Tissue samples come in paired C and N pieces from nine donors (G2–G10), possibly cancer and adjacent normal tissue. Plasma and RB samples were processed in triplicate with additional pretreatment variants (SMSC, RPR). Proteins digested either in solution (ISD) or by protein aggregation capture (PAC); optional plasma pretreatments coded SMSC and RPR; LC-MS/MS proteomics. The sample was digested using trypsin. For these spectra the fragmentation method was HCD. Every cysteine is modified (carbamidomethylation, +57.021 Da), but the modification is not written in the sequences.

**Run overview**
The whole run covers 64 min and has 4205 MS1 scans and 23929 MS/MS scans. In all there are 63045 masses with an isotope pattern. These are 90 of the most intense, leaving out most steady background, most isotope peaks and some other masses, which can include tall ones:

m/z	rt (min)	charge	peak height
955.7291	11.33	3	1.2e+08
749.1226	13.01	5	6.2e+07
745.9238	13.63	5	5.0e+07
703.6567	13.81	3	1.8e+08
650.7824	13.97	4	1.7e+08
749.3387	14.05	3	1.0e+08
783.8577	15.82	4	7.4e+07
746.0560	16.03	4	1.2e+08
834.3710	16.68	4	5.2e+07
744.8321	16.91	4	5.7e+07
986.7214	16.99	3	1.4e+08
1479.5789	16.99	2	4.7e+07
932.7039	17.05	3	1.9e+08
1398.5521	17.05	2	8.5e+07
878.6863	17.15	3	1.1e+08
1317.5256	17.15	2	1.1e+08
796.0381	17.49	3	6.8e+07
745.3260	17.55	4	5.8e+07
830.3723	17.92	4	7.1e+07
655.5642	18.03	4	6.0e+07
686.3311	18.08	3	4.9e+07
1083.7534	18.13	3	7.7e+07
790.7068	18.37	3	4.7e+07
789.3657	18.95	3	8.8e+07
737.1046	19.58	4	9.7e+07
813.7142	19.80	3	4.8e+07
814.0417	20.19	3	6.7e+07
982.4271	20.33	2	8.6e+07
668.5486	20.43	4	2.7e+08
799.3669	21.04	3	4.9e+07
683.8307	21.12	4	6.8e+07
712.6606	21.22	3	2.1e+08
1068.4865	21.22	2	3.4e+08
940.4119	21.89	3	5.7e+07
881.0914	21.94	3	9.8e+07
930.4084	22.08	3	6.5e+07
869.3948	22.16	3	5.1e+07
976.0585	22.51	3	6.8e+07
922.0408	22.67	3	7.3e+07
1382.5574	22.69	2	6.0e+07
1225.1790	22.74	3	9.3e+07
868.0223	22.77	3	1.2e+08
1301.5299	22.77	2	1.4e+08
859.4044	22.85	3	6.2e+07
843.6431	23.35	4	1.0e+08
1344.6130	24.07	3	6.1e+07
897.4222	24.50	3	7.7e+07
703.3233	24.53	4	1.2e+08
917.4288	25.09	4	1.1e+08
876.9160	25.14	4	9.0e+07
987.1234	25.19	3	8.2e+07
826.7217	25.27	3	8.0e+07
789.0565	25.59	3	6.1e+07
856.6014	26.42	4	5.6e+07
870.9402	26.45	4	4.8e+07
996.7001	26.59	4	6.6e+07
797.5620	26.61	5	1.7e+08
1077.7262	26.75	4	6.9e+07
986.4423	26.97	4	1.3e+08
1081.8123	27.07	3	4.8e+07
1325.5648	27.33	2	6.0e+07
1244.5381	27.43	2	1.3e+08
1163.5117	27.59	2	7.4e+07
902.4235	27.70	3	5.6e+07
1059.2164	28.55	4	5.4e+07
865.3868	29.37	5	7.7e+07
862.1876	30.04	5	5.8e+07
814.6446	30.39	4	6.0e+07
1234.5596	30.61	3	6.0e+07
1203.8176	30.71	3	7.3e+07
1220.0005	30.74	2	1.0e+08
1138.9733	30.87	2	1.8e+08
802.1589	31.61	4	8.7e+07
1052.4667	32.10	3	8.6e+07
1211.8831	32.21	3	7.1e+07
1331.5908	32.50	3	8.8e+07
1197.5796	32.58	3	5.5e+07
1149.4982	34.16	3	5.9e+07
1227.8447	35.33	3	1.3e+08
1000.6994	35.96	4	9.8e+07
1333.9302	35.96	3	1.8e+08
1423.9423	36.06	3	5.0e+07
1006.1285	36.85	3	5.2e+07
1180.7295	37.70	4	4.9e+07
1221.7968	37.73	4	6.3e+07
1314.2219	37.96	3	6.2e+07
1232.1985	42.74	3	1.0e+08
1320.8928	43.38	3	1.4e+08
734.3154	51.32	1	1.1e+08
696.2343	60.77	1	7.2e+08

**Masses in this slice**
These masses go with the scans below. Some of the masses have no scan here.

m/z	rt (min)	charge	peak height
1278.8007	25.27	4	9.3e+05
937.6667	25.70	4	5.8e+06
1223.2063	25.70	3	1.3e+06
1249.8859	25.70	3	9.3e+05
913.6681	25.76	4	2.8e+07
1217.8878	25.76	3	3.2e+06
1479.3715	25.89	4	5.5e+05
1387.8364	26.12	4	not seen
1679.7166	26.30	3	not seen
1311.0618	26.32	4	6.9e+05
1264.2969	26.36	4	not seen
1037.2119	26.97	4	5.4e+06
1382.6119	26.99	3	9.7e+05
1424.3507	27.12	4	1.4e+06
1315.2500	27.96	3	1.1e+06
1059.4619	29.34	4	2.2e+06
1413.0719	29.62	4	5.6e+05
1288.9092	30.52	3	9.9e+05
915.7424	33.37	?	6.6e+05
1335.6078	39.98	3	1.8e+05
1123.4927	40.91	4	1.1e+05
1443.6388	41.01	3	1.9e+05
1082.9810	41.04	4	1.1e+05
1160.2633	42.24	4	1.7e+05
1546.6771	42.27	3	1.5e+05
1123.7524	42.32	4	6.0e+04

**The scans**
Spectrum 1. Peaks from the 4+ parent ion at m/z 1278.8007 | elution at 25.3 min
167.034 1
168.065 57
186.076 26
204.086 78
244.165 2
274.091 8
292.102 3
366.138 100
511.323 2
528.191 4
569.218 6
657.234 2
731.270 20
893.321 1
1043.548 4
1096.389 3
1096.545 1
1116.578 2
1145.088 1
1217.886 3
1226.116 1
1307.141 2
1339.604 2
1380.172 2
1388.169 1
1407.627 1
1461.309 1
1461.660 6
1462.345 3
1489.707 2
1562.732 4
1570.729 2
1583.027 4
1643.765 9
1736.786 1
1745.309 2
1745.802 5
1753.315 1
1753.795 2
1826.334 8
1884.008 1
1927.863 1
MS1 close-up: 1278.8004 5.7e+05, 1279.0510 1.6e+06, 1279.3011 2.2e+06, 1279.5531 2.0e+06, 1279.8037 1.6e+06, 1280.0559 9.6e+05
Identified fragments: none
Putative IDs: no confident match

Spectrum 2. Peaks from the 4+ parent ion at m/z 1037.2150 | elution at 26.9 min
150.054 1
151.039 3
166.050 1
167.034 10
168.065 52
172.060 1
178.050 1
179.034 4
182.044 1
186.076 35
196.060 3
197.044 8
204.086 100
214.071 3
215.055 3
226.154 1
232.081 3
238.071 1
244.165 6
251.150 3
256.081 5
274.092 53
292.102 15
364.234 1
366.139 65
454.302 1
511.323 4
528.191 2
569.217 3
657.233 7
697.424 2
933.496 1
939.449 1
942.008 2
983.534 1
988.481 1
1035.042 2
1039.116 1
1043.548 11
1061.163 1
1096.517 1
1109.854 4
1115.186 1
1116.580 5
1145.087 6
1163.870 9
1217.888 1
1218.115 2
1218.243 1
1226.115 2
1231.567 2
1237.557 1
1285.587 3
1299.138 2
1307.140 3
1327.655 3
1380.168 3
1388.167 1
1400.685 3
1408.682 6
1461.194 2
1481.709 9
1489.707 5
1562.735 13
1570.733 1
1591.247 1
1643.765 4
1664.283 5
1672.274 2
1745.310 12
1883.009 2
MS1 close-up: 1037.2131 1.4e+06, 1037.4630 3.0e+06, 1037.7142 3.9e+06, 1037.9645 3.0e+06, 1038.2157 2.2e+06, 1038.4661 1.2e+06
Identified fragments: 168.065: oxonium HexNAc-2H2O | 186.076: oxonium HexNAc-H2O | 204.086: oxonium HexNAc | 226.154: y2-18 | 244.165: y2 | 251.150: b2 | 274.092: oxonium NeuAc-H2O | 292.102: oxonium NeuAc | 364.234: b3 | 366.139: oxonium HexHexNAc | 454.302: y4 | 511.323: y5 | 528.191: oxonium Hex2HexNAc | 657.233: oxonium HexHexNAcNeuAc | 697.424: y7 | 942.008: Y0(2+) | 1043.548: Y1(2+) | 1116.580: Y1+Fuc(2+) | 1145.087: Y2(2+) | 1218.115: Y2+Fuc(2+) | 1226.115: Y3(2+) | 1307.140: Y4(2+) | 1388.167: Y5(2+) | 1883.009: Y0
Putative IDs:
* LHINHNN[+2262.8143]LTESVGPLPK | very likely, 90%

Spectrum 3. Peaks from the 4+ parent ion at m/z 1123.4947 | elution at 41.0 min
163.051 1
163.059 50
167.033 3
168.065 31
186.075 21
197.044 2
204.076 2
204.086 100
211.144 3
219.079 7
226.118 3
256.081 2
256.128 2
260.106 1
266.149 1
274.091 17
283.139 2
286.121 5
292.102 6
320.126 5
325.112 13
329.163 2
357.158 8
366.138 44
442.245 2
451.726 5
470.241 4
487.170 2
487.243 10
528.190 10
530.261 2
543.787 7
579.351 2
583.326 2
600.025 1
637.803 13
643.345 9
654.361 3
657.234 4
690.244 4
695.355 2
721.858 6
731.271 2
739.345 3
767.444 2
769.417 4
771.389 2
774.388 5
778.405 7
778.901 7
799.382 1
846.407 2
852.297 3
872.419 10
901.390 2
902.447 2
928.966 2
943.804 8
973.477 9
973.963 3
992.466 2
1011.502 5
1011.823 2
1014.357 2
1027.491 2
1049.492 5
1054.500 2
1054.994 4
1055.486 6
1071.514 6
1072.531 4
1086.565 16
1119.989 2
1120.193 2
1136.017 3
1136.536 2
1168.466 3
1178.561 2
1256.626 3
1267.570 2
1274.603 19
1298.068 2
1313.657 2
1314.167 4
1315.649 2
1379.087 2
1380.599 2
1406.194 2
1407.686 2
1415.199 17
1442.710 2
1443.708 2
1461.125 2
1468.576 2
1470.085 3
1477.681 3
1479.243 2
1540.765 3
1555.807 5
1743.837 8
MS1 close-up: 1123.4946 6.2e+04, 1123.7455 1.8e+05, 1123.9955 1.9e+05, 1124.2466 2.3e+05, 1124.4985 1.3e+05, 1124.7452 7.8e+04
Identified fragments: 168.065: oxonium HexNAc-2H2O | 186.075: oxonium HexNAc-H2O | 204.086: oxonium HexNAc | 211.144: int(PL) | 219.079: b2 | 226.118: int(PQ) | 256.128: b3-64 | 260.106: int(MQ) | 283.139: int(PQG) | 286.121: int(PMG) | 320.126: b3 | 357.158: int(PMQ) | 366.138: oxonium HexHexNAc | 470.241: int(PMGAL) | 528.190: oxonium Hex2HexNAc | 530.261: b5 | 579.351: b6-64 | 583.326: int(PLLMQ) | 643.345: b6 | 654.361: int(PLLMQA) | 771.389: y7-18 | 774.388: b7 | 799.382: Y3(4+) | 846.407: y8 | 902.447: b8 | 943.804: Y1(3+) | 973.477: b9 | 1011.502: Y2(3+) | 1054.500: y10-17 | 1071.514: y10 | 1086.565: b10 | 1313.657: Y0(2+) | 1314.167: Y0(2+) isotope | 1415.199: Y1(2+) | 1442.710: b14 | 1443.708: y14 | 1540.765: y15 | 1555.807: b15
Putative IDs:
* M[+15.9949]ATPLLMQALPMGALPQGPMQNATK, glycosylated (about 1865 Da of glycan, composition uncertain) | very likely, 90%

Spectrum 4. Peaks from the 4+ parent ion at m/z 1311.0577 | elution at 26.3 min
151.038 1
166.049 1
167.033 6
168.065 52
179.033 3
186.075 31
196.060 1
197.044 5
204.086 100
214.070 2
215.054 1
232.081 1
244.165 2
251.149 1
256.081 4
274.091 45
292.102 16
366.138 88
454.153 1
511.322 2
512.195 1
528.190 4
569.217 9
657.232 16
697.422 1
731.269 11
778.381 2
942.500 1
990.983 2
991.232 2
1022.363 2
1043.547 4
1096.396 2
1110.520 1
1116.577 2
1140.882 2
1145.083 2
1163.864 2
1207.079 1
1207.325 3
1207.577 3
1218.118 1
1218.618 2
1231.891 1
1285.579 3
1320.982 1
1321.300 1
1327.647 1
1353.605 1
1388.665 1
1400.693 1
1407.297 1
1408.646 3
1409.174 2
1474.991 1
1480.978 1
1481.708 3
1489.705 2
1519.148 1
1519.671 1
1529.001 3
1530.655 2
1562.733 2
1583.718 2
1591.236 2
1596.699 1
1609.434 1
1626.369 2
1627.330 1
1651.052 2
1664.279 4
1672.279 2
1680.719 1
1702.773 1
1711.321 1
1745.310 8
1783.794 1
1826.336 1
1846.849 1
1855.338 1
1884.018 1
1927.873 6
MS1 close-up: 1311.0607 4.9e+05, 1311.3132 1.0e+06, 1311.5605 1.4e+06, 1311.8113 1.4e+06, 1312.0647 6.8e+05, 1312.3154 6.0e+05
Identified fragments: 168.065: oxonium HexNAc-2H2O | 186.075: oxonium HexNAc-H2O | 204.086: oxonium HexNAc | 244.165: y2 | 251.149: b2 | 274.091: oxonium NeuAc-H2O | 292.102: oxonium NeuAc | 366.138: oxonium HexHexNAc | 511.322: y5 | 512.195: oxonium HexHexNAcFuc | 528.190: oxonium Hex2HexNAc | 657.232: oxonium HexHexNAcNeuAc | 697.422: y7 | 1043.547: Y1(2+) | 1116.577: Y1+Fuc(2+) | 1145.083: Y2(2+) | 1218.118: Y2+Fuc(2+) | 1218.618: Y2+Fuc(2+) isotope
Putative IDs:
* LHINHNNLTESVGPLPK plus an N-glycan near 3356 Da; its composition is open, taking the precursor as the M+2 isotope peak | very likely, 90%

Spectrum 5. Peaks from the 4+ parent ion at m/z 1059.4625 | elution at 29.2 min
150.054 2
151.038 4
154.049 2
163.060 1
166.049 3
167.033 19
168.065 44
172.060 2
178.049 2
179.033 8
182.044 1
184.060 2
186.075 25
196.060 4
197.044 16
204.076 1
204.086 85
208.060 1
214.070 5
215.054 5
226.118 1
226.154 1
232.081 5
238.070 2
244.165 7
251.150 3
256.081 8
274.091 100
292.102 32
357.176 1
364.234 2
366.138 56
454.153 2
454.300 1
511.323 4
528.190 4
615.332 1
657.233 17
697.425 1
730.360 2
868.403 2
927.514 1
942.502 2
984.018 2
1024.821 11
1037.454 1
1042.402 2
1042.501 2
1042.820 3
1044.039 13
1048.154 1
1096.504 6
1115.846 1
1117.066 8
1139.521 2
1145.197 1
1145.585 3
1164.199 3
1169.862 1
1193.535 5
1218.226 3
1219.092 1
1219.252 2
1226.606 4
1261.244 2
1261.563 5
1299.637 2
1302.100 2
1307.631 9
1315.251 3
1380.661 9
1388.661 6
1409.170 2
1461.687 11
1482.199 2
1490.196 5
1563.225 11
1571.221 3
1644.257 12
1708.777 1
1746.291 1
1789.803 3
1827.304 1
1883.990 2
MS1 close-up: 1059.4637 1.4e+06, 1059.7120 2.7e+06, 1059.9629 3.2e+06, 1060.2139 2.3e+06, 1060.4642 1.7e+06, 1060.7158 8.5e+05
Identified fragments: none
Putative IDs: unassigned

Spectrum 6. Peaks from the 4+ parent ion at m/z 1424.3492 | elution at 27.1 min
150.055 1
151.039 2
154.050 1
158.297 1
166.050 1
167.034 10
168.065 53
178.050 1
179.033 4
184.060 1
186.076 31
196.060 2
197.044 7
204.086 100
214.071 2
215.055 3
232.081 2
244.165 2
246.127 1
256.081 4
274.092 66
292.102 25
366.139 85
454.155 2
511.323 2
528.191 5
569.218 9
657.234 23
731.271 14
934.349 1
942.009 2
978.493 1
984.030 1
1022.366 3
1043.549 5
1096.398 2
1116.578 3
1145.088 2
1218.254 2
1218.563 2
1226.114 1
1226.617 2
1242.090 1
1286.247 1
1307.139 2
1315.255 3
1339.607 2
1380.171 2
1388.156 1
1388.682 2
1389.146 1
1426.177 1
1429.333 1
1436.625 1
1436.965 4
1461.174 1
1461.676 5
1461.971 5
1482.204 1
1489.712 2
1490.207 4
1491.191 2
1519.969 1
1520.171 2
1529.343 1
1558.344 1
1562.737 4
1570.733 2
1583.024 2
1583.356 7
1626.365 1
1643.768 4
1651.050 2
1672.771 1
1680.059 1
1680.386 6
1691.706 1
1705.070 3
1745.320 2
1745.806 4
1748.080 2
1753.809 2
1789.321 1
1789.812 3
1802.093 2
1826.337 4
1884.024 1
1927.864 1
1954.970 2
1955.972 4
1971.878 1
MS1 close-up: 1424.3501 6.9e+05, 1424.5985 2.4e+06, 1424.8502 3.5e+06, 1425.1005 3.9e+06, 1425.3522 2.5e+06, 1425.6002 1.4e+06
Identified fragments: none
Putative IDs: no reliable match

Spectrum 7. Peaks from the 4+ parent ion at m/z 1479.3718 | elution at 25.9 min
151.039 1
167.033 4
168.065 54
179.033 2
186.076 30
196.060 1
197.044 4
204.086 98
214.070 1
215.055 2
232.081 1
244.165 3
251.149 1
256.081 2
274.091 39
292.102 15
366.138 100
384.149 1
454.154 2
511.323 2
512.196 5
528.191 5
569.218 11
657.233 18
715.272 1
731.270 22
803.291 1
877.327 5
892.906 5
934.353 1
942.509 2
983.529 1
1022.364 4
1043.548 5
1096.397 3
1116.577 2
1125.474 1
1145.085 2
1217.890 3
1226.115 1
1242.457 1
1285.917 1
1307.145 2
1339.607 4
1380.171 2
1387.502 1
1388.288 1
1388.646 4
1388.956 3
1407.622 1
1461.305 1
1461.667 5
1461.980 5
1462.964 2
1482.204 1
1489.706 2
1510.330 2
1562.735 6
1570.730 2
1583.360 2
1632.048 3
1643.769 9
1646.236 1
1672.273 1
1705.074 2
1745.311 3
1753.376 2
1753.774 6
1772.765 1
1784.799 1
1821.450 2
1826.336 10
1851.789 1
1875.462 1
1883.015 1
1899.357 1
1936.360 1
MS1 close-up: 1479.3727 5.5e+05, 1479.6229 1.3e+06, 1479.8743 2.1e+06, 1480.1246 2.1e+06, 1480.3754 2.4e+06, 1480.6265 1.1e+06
Identified fragments: none
Putative IDs: unknown

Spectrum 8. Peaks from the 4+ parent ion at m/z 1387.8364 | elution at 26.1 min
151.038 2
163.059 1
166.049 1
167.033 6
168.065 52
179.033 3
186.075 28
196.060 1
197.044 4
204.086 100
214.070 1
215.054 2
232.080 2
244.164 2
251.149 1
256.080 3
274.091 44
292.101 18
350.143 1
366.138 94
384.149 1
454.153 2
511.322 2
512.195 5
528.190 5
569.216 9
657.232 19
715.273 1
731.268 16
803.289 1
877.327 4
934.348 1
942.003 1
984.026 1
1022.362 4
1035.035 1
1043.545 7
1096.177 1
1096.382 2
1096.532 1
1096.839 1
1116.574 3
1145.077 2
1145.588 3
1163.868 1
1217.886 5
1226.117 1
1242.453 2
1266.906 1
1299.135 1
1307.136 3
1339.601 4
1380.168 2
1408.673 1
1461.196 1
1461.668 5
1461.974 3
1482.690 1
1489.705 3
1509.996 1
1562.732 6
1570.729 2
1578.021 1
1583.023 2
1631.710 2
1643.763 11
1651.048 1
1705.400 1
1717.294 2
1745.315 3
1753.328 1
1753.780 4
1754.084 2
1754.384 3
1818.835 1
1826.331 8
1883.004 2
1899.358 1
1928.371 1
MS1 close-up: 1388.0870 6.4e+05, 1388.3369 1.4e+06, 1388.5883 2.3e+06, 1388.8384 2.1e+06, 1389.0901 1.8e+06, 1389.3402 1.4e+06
Identified fragments: none
Putative IDs: unknown

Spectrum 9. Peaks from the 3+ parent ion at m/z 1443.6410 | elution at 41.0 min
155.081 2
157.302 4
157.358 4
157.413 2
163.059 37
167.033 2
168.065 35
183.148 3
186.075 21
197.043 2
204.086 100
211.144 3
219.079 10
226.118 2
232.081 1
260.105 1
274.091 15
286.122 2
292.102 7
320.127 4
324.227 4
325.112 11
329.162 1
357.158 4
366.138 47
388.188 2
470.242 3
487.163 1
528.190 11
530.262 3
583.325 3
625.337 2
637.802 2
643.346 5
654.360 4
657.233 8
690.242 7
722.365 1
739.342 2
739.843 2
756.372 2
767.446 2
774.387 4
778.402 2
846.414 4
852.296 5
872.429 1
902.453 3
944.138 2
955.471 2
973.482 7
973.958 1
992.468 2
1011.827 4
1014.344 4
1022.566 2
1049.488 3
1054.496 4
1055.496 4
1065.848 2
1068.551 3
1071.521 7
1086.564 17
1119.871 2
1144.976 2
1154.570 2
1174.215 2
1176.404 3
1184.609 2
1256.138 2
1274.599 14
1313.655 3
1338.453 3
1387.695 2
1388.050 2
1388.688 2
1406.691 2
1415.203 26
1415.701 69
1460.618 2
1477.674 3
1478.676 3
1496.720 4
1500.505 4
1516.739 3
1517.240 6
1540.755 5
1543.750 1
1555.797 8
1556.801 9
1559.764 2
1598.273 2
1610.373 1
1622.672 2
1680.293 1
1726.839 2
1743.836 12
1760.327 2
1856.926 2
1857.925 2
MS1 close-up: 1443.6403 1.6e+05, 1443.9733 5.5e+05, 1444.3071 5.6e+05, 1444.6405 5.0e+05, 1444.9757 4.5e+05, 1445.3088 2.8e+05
Identified fragments: 155.081: b2-64 | 168.065: oxonium HexNAc-2H2O | 183.148: int(PL-28) | 186.075: oxonium HexNAc-H2O | 204.086: oxonium HexNAc | 211.144: int(PL) | 219.079: b2 | 226.118: int(PQ) | 260.105: int(MQ) | 286.122: int(PMG) | 320.127: b3 | 324.227: int(PLL) | 357.158: int(PMQ) | 366.138: oxonium HexHexNAc | 470.242: int(PMGAL) | 528.190: oxonium Hex2HexNAc | 530.262: b5 | 583.325: int(PLLMQ) | 625.337: b6-18 | 643.346: b6 | 654.360: int(PLLMQA) | 756.372: b7-18 | 774.387: b7 | 846.414: y8 | 902.453: b8 | 955.471: b9-18 | 973.482: b9 | 1022.566: b10-64 | 1054.496: y10-17 | 1055.496: y10-17 isotope | 1068.551: b10-18 | 1071.521: y10 | 1086.564: b10 | 1184.609: y11 | 1313.655: Y0(2+) | 1415.203: Y1(2+) | 1415.701: Y1(2+) isotope | 1516.739: Y2(2+) | 1517.240: Y2(2+) isotope | 1540.755: y15 | 1555.797: b15 | 1556.801: b15 isotope
Putative IDs:
* M[+15.9949]ATPLLMQALPMGALPQGPMQNATK plus an N-glycan near 1703 Da; its composition is open | very likely, 90%

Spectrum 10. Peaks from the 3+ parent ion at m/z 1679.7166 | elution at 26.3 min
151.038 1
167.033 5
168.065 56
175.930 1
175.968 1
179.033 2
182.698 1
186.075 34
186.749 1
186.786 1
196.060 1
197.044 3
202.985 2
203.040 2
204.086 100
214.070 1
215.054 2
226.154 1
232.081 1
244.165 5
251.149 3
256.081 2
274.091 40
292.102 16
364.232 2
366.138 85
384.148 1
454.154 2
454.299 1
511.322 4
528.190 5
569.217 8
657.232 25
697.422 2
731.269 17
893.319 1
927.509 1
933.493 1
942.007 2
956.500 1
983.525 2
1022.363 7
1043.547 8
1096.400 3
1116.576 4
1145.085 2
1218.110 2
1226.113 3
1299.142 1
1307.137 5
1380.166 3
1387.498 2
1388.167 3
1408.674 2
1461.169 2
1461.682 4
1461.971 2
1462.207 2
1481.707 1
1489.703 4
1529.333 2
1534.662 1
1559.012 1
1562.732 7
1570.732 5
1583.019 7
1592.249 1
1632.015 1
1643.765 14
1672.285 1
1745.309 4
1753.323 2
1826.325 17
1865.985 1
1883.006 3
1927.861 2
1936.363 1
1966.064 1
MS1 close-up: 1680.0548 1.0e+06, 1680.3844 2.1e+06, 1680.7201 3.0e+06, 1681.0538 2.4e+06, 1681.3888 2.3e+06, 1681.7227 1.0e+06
Identified fragments: 168.065: oxonium HexNAc-2H2O | 186.075: oxonium HexNAc-H2O | 204.086: oxonium HexNAc | 226.154: y2-18 | 244.165: y2 | 251.149: b2 | 274.091: oxonium NeuAc-H2O | 292.102: oxonium NeuAc | 364.232: b3 | 366.138: oxonium HexHexNAc | 454.299: y4 | 511.322: y5 | 528.190: oxonium Hex2HexNAc | 657.232: oxonium HexHexNAcNeuAc | 697.422: y7 | 927.509: y9 | 942.007: Y0(2+) | 956.500: b8 | 1043.547: Y1(2+) | 1116.576: Y1+Fuc(2+) | 1145.085: Y2(2+) | 1218.110: Y2+Fuc(2+) | 1226.113: Y3(2+) | 1307.137: Y4(2+) | 1388.167: Y5(2+) | 1883.006: Y0
Putative IDs:
* LHINHNNLTESVGPLPK plus an N-glycan near 3153 Da; its composition is open, taking the precursor as the M+1 isotope peak | very likely, 90%

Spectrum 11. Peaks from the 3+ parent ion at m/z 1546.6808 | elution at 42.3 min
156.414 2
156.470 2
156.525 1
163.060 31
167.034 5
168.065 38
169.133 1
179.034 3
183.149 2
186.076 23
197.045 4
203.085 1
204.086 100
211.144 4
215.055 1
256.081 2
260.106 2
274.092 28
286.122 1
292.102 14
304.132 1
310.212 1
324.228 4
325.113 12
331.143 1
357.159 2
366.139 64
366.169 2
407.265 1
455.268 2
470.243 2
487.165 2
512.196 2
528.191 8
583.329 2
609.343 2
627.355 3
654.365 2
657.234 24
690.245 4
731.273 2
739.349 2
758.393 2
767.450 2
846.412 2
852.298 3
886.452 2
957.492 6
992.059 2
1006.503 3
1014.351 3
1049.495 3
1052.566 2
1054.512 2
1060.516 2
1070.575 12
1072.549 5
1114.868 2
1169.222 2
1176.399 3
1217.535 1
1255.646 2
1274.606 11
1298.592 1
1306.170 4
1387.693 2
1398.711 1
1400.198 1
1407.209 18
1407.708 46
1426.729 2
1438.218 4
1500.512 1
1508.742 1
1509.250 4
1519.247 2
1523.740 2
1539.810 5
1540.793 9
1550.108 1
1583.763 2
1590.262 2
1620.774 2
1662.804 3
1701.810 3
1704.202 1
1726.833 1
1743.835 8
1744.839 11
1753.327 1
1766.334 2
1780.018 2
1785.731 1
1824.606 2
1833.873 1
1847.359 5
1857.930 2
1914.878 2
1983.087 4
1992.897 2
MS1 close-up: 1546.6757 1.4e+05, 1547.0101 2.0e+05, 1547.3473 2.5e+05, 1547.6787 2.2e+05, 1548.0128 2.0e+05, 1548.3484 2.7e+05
Identified fragments: 168.065: oxonium HexNAc-2H2O | 183.149: int(PL-28) | 186.076: oxonium HexNAc-H2O | 203.085: b2 | 204.086: oxonium HexNAc | 211.144: int(PL) | 260.106: int(MQ) | 274.092: oxonium NeuAc-H2O | 286.122: b3-18 | 292.102: oxonium NeuAc | 304.132: b3 | 324.228: int(PLL) | 331.143: int(MQA) | 357.159: int(PMQ) | 366.139: oxonium HexHexNAc | 455.268: int(PLLM) | 470.243: int(PMGAL) | 512.196: oxonium HexHexNAcFuc | 528.191: oxonium Hex2HexNAc | 583.329: int(PLLMQ) | 609.343: b6-18 | 627.355: b6 | 654.365: int(PLLMQA) | 657.234: oxonium HexHexNAcNeuAc | 758.393: b7 | 846.412: y8 | 886.452: b8 | 957.492: b9 | 1052.566: b10-18 | 1070.575: b10 | 1255.646: y12 | 1407.209: Y1(2+) | 1407.708: Y1(2+) isotope | 1426.729: b14 | 1508.742: Y2(2+) | 1509.250: Y2(2+) isotope | 1523.740: y15-17 | 1539.810: b15
Putative IDs:
* MATPLLMQALPMGALPQGPMQNATK, glycosylated (about 2028 Da of glycan, composition uncertain) | very likely, 90%

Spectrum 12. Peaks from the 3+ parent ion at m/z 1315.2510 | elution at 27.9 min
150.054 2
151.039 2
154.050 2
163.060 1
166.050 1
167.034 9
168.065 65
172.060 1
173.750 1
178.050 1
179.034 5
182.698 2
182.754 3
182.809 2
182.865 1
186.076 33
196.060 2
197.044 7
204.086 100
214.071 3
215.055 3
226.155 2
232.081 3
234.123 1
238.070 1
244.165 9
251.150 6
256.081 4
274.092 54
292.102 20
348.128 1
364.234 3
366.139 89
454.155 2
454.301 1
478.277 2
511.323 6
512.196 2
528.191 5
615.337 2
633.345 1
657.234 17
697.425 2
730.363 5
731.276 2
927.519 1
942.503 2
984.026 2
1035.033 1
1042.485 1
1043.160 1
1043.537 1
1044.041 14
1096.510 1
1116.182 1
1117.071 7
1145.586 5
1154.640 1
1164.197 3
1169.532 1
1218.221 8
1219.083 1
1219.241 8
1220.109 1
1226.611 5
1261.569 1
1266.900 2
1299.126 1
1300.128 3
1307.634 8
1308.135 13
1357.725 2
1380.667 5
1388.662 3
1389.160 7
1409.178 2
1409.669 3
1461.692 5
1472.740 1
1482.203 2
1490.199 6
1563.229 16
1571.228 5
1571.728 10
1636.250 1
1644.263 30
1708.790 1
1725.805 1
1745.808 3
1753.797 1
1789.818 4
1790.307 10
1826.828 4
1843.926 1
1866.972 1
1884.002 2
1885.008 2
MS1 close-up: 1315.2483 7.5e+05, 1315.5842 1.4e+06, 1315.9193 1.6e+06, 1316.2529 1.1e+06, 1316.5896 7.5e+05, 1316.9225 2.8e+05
Identified fragments: none
Putative IDs: not identified

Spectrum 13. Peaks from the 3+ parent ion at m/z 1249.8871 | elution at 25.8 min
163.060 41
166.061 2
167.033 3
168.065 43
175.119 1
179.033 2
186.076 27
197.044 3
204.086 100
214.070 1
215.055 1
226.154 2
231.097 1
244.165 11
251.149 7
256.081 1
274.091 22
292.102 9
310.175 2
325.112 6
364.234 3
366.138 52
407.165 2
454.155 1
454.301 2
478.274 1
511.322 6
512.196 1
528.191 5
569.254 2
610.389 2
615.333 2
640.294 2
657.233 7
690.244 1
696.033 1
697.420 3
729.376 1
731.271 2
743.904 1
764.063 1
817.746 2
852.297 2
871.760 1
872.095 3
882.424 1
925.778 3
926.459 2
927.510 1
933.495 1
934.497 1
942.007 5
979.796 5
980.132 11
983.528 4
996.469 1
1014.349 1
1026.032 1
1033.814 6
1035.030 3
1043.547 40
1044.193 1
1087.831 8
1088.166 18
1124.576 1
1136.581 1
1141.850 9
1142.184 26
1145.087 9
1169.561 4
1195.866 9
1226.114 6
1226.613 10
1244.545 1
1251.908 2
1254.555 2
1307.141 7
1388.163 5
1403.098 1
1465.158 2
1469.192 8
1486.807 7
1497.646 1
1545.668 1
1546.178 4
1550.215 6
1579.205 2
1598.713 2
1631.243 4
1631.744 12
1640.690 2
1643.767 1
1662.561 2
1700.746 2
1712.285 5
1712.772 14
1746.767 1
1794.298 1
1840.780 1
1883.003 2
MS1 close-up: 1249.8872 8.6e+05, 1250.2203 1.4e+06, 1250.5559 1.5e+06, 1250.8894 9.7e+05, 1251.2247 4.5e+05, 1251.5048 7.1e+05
Identified fragments: 168.065: oxonium HexNAc-2H2O | 186.076: oxonium HexNAc-H2O | 204.086: oxonium HexNAc | 226.154: y2-18 | 231.097: int(TE) | 244.165: y2 | 251.149: b2 | 364.234: b3 | 366.138: oxonium HexHexNAc | 454.301: y4 | 478.274: b4 | 511.322: y5 | 528.191: oxonium Hex2HexNAc | 610.389: y6 | 615.333: b5 | 696.033: Y1(3+) | 697.420: y7 | 729.376: b6 | 817.746: Y3(3+) | 871.760: Y4(3+) | 872.095: Y4(3+) isotope | 925.778: Y5(3+) | 927.510: y9 | 942.007: Y0(2+) | 1043.547: Y1(2+) | 1145.087: Y2(2+) | 1169.561: b10-17 | 1226.114: Y3(2+) | 1226.613: Y3(2+) isotope | 1307.141: Y4(2+) | 1388.163: Y5(2+) | 1883.003: Y0
Putative IDs:
* LHINHNNLTESVGPLPK carrying about 1865 Da of N-glycan of unsettled composition | very likely, 90%

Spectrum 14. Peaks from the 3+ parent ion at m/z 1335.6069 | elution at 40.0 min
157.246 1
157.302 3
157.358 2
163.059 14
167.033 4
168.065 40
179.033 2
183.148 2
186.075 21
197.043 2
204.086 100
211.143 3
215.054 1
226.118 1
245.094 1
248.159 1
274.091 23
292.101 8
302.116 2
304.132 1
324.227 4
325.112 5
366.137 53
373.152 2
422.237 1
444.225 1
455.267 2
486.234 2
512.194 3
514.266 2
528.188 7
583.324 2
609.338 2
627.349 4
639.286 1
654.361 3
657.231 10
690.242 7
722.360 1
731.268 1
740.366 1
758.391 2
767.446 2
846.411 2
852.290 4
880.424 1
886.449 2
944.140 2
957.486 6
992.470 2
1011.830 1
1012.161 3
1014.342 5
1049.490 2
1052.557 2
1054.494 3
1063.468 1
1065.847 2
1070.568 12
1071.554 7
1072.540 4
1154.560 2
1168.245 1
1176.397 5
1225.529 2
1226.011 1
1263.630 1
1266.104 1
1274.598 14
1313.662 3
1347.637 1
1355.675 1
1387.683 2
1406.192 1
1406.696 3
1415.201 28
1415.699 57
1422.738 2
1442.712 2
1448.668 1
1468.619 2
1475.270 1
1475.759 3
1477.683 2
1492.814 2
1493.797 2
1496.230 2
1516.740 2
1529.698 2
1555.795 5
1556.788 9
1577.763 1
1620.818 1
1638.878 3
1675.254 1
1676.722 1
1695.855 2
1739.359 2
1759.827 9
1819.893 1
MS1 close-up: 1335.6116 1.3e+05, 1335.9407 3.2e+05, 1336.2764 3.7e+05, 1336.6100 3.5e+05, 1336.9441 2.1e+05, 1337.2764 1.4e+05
Identified fragments: 168.065: oxonium HexNAc-2H2O | 183.148: int(PL-28) | 186.075: oxonium HexNAc-H2O | 204.086: oxonium HexNAc | 211.143: int(PL) | 226.118: int(PQ) | 245.094: int(PM[+15.9949]) | 248.159: y2 | 302.116: int(PM[+15.9949]G) | 304.132: b3 | 324.227: int(PLL) | 366.137: oxonium HexHexNAc | 373.152: int(PM[+15.9949]GA) | 444.225: int(LMQA) | 455.267: int(PLLM) | 486.234: int(PM[+15.9949]GAL) | 514.266: b5 | 528.188: oxonium Hex2HexNAc | 583.324: int(PLLMQ) | 609.338: b6-18 | 627.349: b6 | 639.286: int(PQGPMQ) | 654.361: int(PLLMQA) | 758.391: b7 | 846.411: y8 | 886.449: b8 | 957.486: b9 | 1052.557: b10-18 | 1054.494: y10-17 | 1070.568: b10 | 1313.662: Y0(2+) | 1415.201: Y1(2+) | 1415.699: Y1(2+) isotope | 1442.712: b14 | 1516.740: Y2(2+) | 1555.795: b15 | 1556.788: b15 isotope | 1759.827: Y5(2+)
Putative IDs:
* MATPLLMQALPM[+15.9949]GALPQGPMQNATK plus an N-glycan near 1378 Da; its composition is open | very likely, 90%

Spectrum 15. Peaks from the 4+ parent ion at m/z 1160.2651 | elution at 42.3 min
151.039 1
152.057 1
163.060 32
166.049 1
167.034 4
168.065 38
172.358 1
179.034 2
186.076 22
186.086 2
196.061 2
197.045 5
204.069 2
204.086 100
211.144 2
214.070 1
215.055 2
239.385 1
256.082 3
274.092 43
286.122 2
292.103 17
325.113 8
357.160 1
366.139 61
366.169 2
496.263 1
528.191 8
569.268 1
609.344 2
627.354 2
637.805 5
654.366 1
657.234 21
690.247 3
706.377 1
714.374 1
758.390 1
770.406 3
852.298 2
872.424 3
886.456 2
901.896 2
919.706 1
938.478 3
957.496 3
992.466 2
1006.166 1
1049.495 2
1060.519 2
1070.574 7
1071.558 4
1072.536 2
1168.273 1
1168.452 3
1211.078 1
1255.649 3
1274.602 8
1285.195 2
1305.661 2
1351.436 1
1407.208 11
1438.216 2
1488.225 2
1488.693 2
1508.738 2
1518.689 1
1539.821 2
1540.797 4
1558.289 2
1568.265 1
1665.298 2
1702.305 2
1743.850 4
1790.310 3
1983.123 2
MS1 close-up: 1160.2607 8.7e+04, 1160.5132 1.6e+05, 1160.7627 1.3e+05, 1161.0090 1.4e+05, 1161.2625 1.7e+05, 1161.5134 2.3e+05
Identified fragments: 168.065: oxonium HexNAc-2H2O | 186.076: oxonium HexNAc-H2O | 186.086: int(QG) | 204.086: oxonium HexNAc | 211.144: int(PL) | 274.092: oxonium NeuAc-H2O | 286.122: b3-18 | 292.103: oxonium NeuAc | 357.160: int(PMQ) | 366.139: oxonium HexHexNAc | 496.263: b5-18 | 528.191: oxonium Hex2HexNAc | 609.344: b6-18 | 627.354: b6 | 654.366: int(PLLMQA) | 657.234: oxonium HexHexNAcNeuAc | 758.390: b7 | 886.456: b8 | 938.478: Y1(3+) | 957.496: b9 | 1006.166: Y2(3+) | 1070.574: b10 | 1255.649: y12 | 1305.661: Y0(2+) | 1407.208: Y1(2+) | 1508.738: Y2(2+) | 1539.821: b15
Putative IDs:
* MATPLLMQALPMGALPQGPMQNATK with an N-glycan of about 2028 Da, composition not settled | very likely, 90%

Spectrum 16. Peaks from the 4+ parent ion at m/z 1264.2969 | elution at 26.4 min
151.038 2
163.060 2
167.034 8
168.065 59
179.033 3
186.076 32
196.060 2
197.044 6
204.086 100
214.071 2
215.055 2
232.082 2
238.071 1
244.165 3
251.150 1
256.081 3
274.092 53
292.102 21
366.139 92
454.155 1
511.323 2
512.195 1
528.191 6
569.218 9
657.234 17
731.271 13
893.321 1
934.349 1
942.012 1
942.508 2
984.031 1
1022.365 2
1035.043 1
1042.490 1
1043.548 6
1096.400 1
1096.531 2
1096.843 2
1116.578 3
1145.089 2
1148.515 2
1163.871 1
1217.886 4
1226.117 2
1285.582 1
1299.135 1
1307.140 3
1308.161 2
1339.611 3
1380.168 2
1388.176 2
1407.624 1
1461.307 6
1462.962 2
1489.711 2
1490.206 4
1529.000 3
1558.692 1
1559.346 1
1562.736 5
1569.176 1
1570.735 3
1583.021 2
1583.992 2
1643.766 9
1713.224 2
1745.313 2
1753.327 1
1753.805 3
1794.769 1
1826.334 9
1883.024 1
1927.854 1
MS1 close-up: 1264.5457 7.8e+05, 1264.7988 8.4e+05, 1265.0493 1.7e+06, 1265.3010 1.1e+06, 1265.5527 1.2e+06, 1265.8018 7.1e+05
Identified fragments: none
Putative IDs: unidentified

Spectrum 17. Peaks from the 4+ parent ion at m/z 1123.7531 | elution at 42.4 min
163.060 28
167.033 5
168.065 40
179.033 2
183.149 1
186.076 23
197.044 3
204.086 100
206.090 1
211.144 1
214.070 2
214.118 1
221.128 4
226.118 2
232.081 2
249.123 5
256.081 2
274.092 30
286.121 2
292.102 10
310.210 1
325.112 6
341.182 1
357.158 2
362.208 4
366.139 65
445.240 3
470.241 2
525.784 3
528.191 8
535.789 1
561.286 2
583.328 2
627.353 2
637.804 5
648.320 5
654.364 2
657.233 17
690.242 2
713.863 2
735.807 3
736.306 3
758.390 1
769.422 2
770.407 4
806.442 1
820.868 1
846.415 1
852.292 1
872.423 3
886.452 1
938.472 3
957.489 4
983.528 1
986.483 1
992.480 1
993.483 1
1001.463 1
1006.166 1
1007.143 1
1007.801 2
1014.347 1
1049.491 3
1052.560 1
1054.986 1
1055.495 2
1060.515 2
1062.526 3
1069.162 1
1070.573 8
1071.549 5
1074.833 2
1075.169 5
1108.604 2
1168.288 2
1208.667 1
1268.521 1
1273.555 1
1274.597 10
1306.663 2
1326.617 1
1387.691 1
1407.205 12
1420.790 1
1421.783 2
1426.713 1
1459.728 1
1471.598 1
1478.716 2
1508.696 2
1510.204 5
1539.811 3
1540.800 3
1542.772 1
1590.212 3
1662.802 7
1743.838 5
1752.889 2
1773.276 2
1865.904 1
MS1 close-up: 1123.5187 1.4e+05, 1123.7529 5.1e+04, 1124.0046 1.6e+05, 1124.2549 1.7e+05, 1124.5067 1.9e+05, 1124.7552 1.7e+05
Identified fragments: 168.065: oxonium HexNAc-2H2O | 183.149: int(PL-28) | 186.076: oxonium HexNAc-H2O | 204.086: oxonium HexNAc | 211.144: int(PL) | 226.118: int(PQ) | 274.092: oxonium NeuAc-H2O | 286.121: b3-18 | 292.102: oxonium NeuAc | 357.158: int(PMQ) | 366.139: oxonium HexHexNAc | 470.241: int(PMGAL) | 528.191: oxonium Hex2HexNAc | 583.328: int(PLLMQ) | 627.353: b6 | 648.320: y13-17(2+) | 654.364: int(PLLMQA) | 657.233: oxonium HexHexNAcNeuAc | 758.390: b7 | 846.415: y8 | 886.452: b8 | 938.472: Y1(3+) | 957.489: b9 | 1006.166: Y2(3+) | 1052.560: b10-18 | 1070.573: b10 | 1407.205: Y1(2+) | 1426.713: b14 | 1539.811: b15
Putative IDs:
* MATPLLMQALPMGALPQGPMQNATK carrying about 1882 Da of N-glycan of unsettled composition | very likely, 90%

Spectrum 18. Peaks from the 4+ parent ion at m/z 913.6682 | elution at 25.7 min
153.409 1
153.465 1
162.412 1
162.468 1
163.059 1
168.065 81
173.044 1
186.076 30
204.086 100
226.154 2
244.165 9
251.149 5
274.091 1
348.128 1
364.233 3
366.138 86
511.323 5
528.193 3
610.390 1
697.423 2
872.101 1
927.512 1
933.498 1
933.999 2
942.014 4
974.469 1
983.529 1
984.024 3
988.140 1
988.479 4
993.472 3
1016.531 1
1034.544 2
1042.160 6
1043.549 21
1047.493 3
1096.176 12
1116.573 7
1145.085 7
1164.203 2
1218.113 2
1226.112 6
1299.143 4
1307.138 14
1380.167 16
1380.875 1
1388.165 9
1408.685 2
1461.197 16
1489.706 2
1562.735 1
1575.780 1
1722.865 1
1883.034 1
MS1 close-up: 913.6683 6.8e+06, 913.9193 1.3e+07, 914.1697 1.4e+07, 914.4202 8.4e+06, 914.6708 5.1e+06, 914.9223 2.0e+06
Identified fragments: 168.065: oxonium HexNAc-2H2O | 186.076: oxonium HexNAc-H2O | 204.086: oxonium HexNAc | 226.154: y2-18 | 244.165: y2 | 251.149: b2 | 364.233: b3 | 366.138: oxonium HexHexNAc | 511.323: y5 | 528.193: oxonium Hex2HexNAc | 610.390: y6 | 697.423: y7 | 927.512: y9 | 942.014: Y0(2+) | 1043.549: Y1(2+) | 1116.573: Y1+Fuc(2+) | 1145.085: Y2(2+) | 1218.113: Y2+Fuc(2+) | 1226.112: Y3(2+) | 1307.138: Y4(2+) | 1388.165: Y5(2+)
Putative IDs:
* LHINHNN[+1768.6395]LTESVGPLPK | very likely, 90%

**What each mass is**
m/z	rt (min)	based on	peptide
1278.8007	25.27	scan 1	unknown
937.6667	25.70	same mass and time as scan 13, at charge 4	LHINHNNLTESVGPLPK, glycosylated (about 1865 Da of glycan, composition uncertain)
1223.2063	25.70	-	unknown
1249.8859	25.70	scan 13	LHINHNNLTESVGPLPK carrying about 1865 Da of N-glycan of unsettled composition
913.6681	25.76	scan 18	LHINHNN[+1768.6395]LTESVGPLPK
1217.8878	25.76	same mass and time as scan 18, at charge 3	LHINHNN[+1768.6395]LTESVGPLPK
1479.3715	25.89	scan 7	unknown
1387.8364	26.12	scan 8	unknown
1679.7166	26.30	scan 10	LHINHNNLTESVGPLPK plus an N-glycan near 3153 Da; its composition is open, taking the precursor as the M+1 isotope peak
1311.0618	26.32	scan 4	LHINHNNLTESVGPLPK, glycosylated (about 3356 Da of glycan, composition uncertain), taking the precursor as the M+2 isotope peak
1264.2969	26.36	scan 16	unknown
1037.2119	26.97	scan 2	LHINHNN[+2262.8143]LTESVGPLPK
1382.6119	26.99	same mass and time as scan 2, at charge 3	LHINHNN[+2262.8143]LTESVGPLPK
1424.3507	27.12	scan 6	unknown
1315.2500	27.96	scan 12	unknown
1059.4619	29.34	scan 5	unknown
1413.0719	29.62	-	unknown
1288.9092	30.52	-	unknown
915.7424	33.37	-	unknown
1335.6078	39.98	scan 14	MATPLLMQALPM[+15.9949]GALPQGPMQNATK with an N-glycan of about 1378 Da, composition not settled
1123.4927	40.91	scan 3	M[+15.9949]ATPLLMQALPMGALPQGPMQNATK with an N-glycan of about 1865 Da, composition not settled
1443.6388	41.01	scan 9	M[+15.9949]ATPLLMQALPMGALPQGPMQNATK carrying about 1703 Da of N-glycan of unsettled composition
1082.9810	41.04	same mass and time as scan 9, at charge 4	M[+15.9949]ATPLLMQALPMGALPQGPMQNATK plus an N-glycan near 1703 Da; its composition is open
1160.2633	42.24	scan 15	MATPLLMQALPMGALPQGPMQNATK plus an N-glycan near 2028 Da; its composition is open
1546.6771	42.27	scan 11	MATPLLMQALPMGALPQGPMQNATK with an N-glycan of about 2028 Da, composition not settled
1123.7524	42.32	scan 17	MATPLLMQALPMGALPQGPMQNATK carrying about 1882 Da of N-glycan of unsettled composition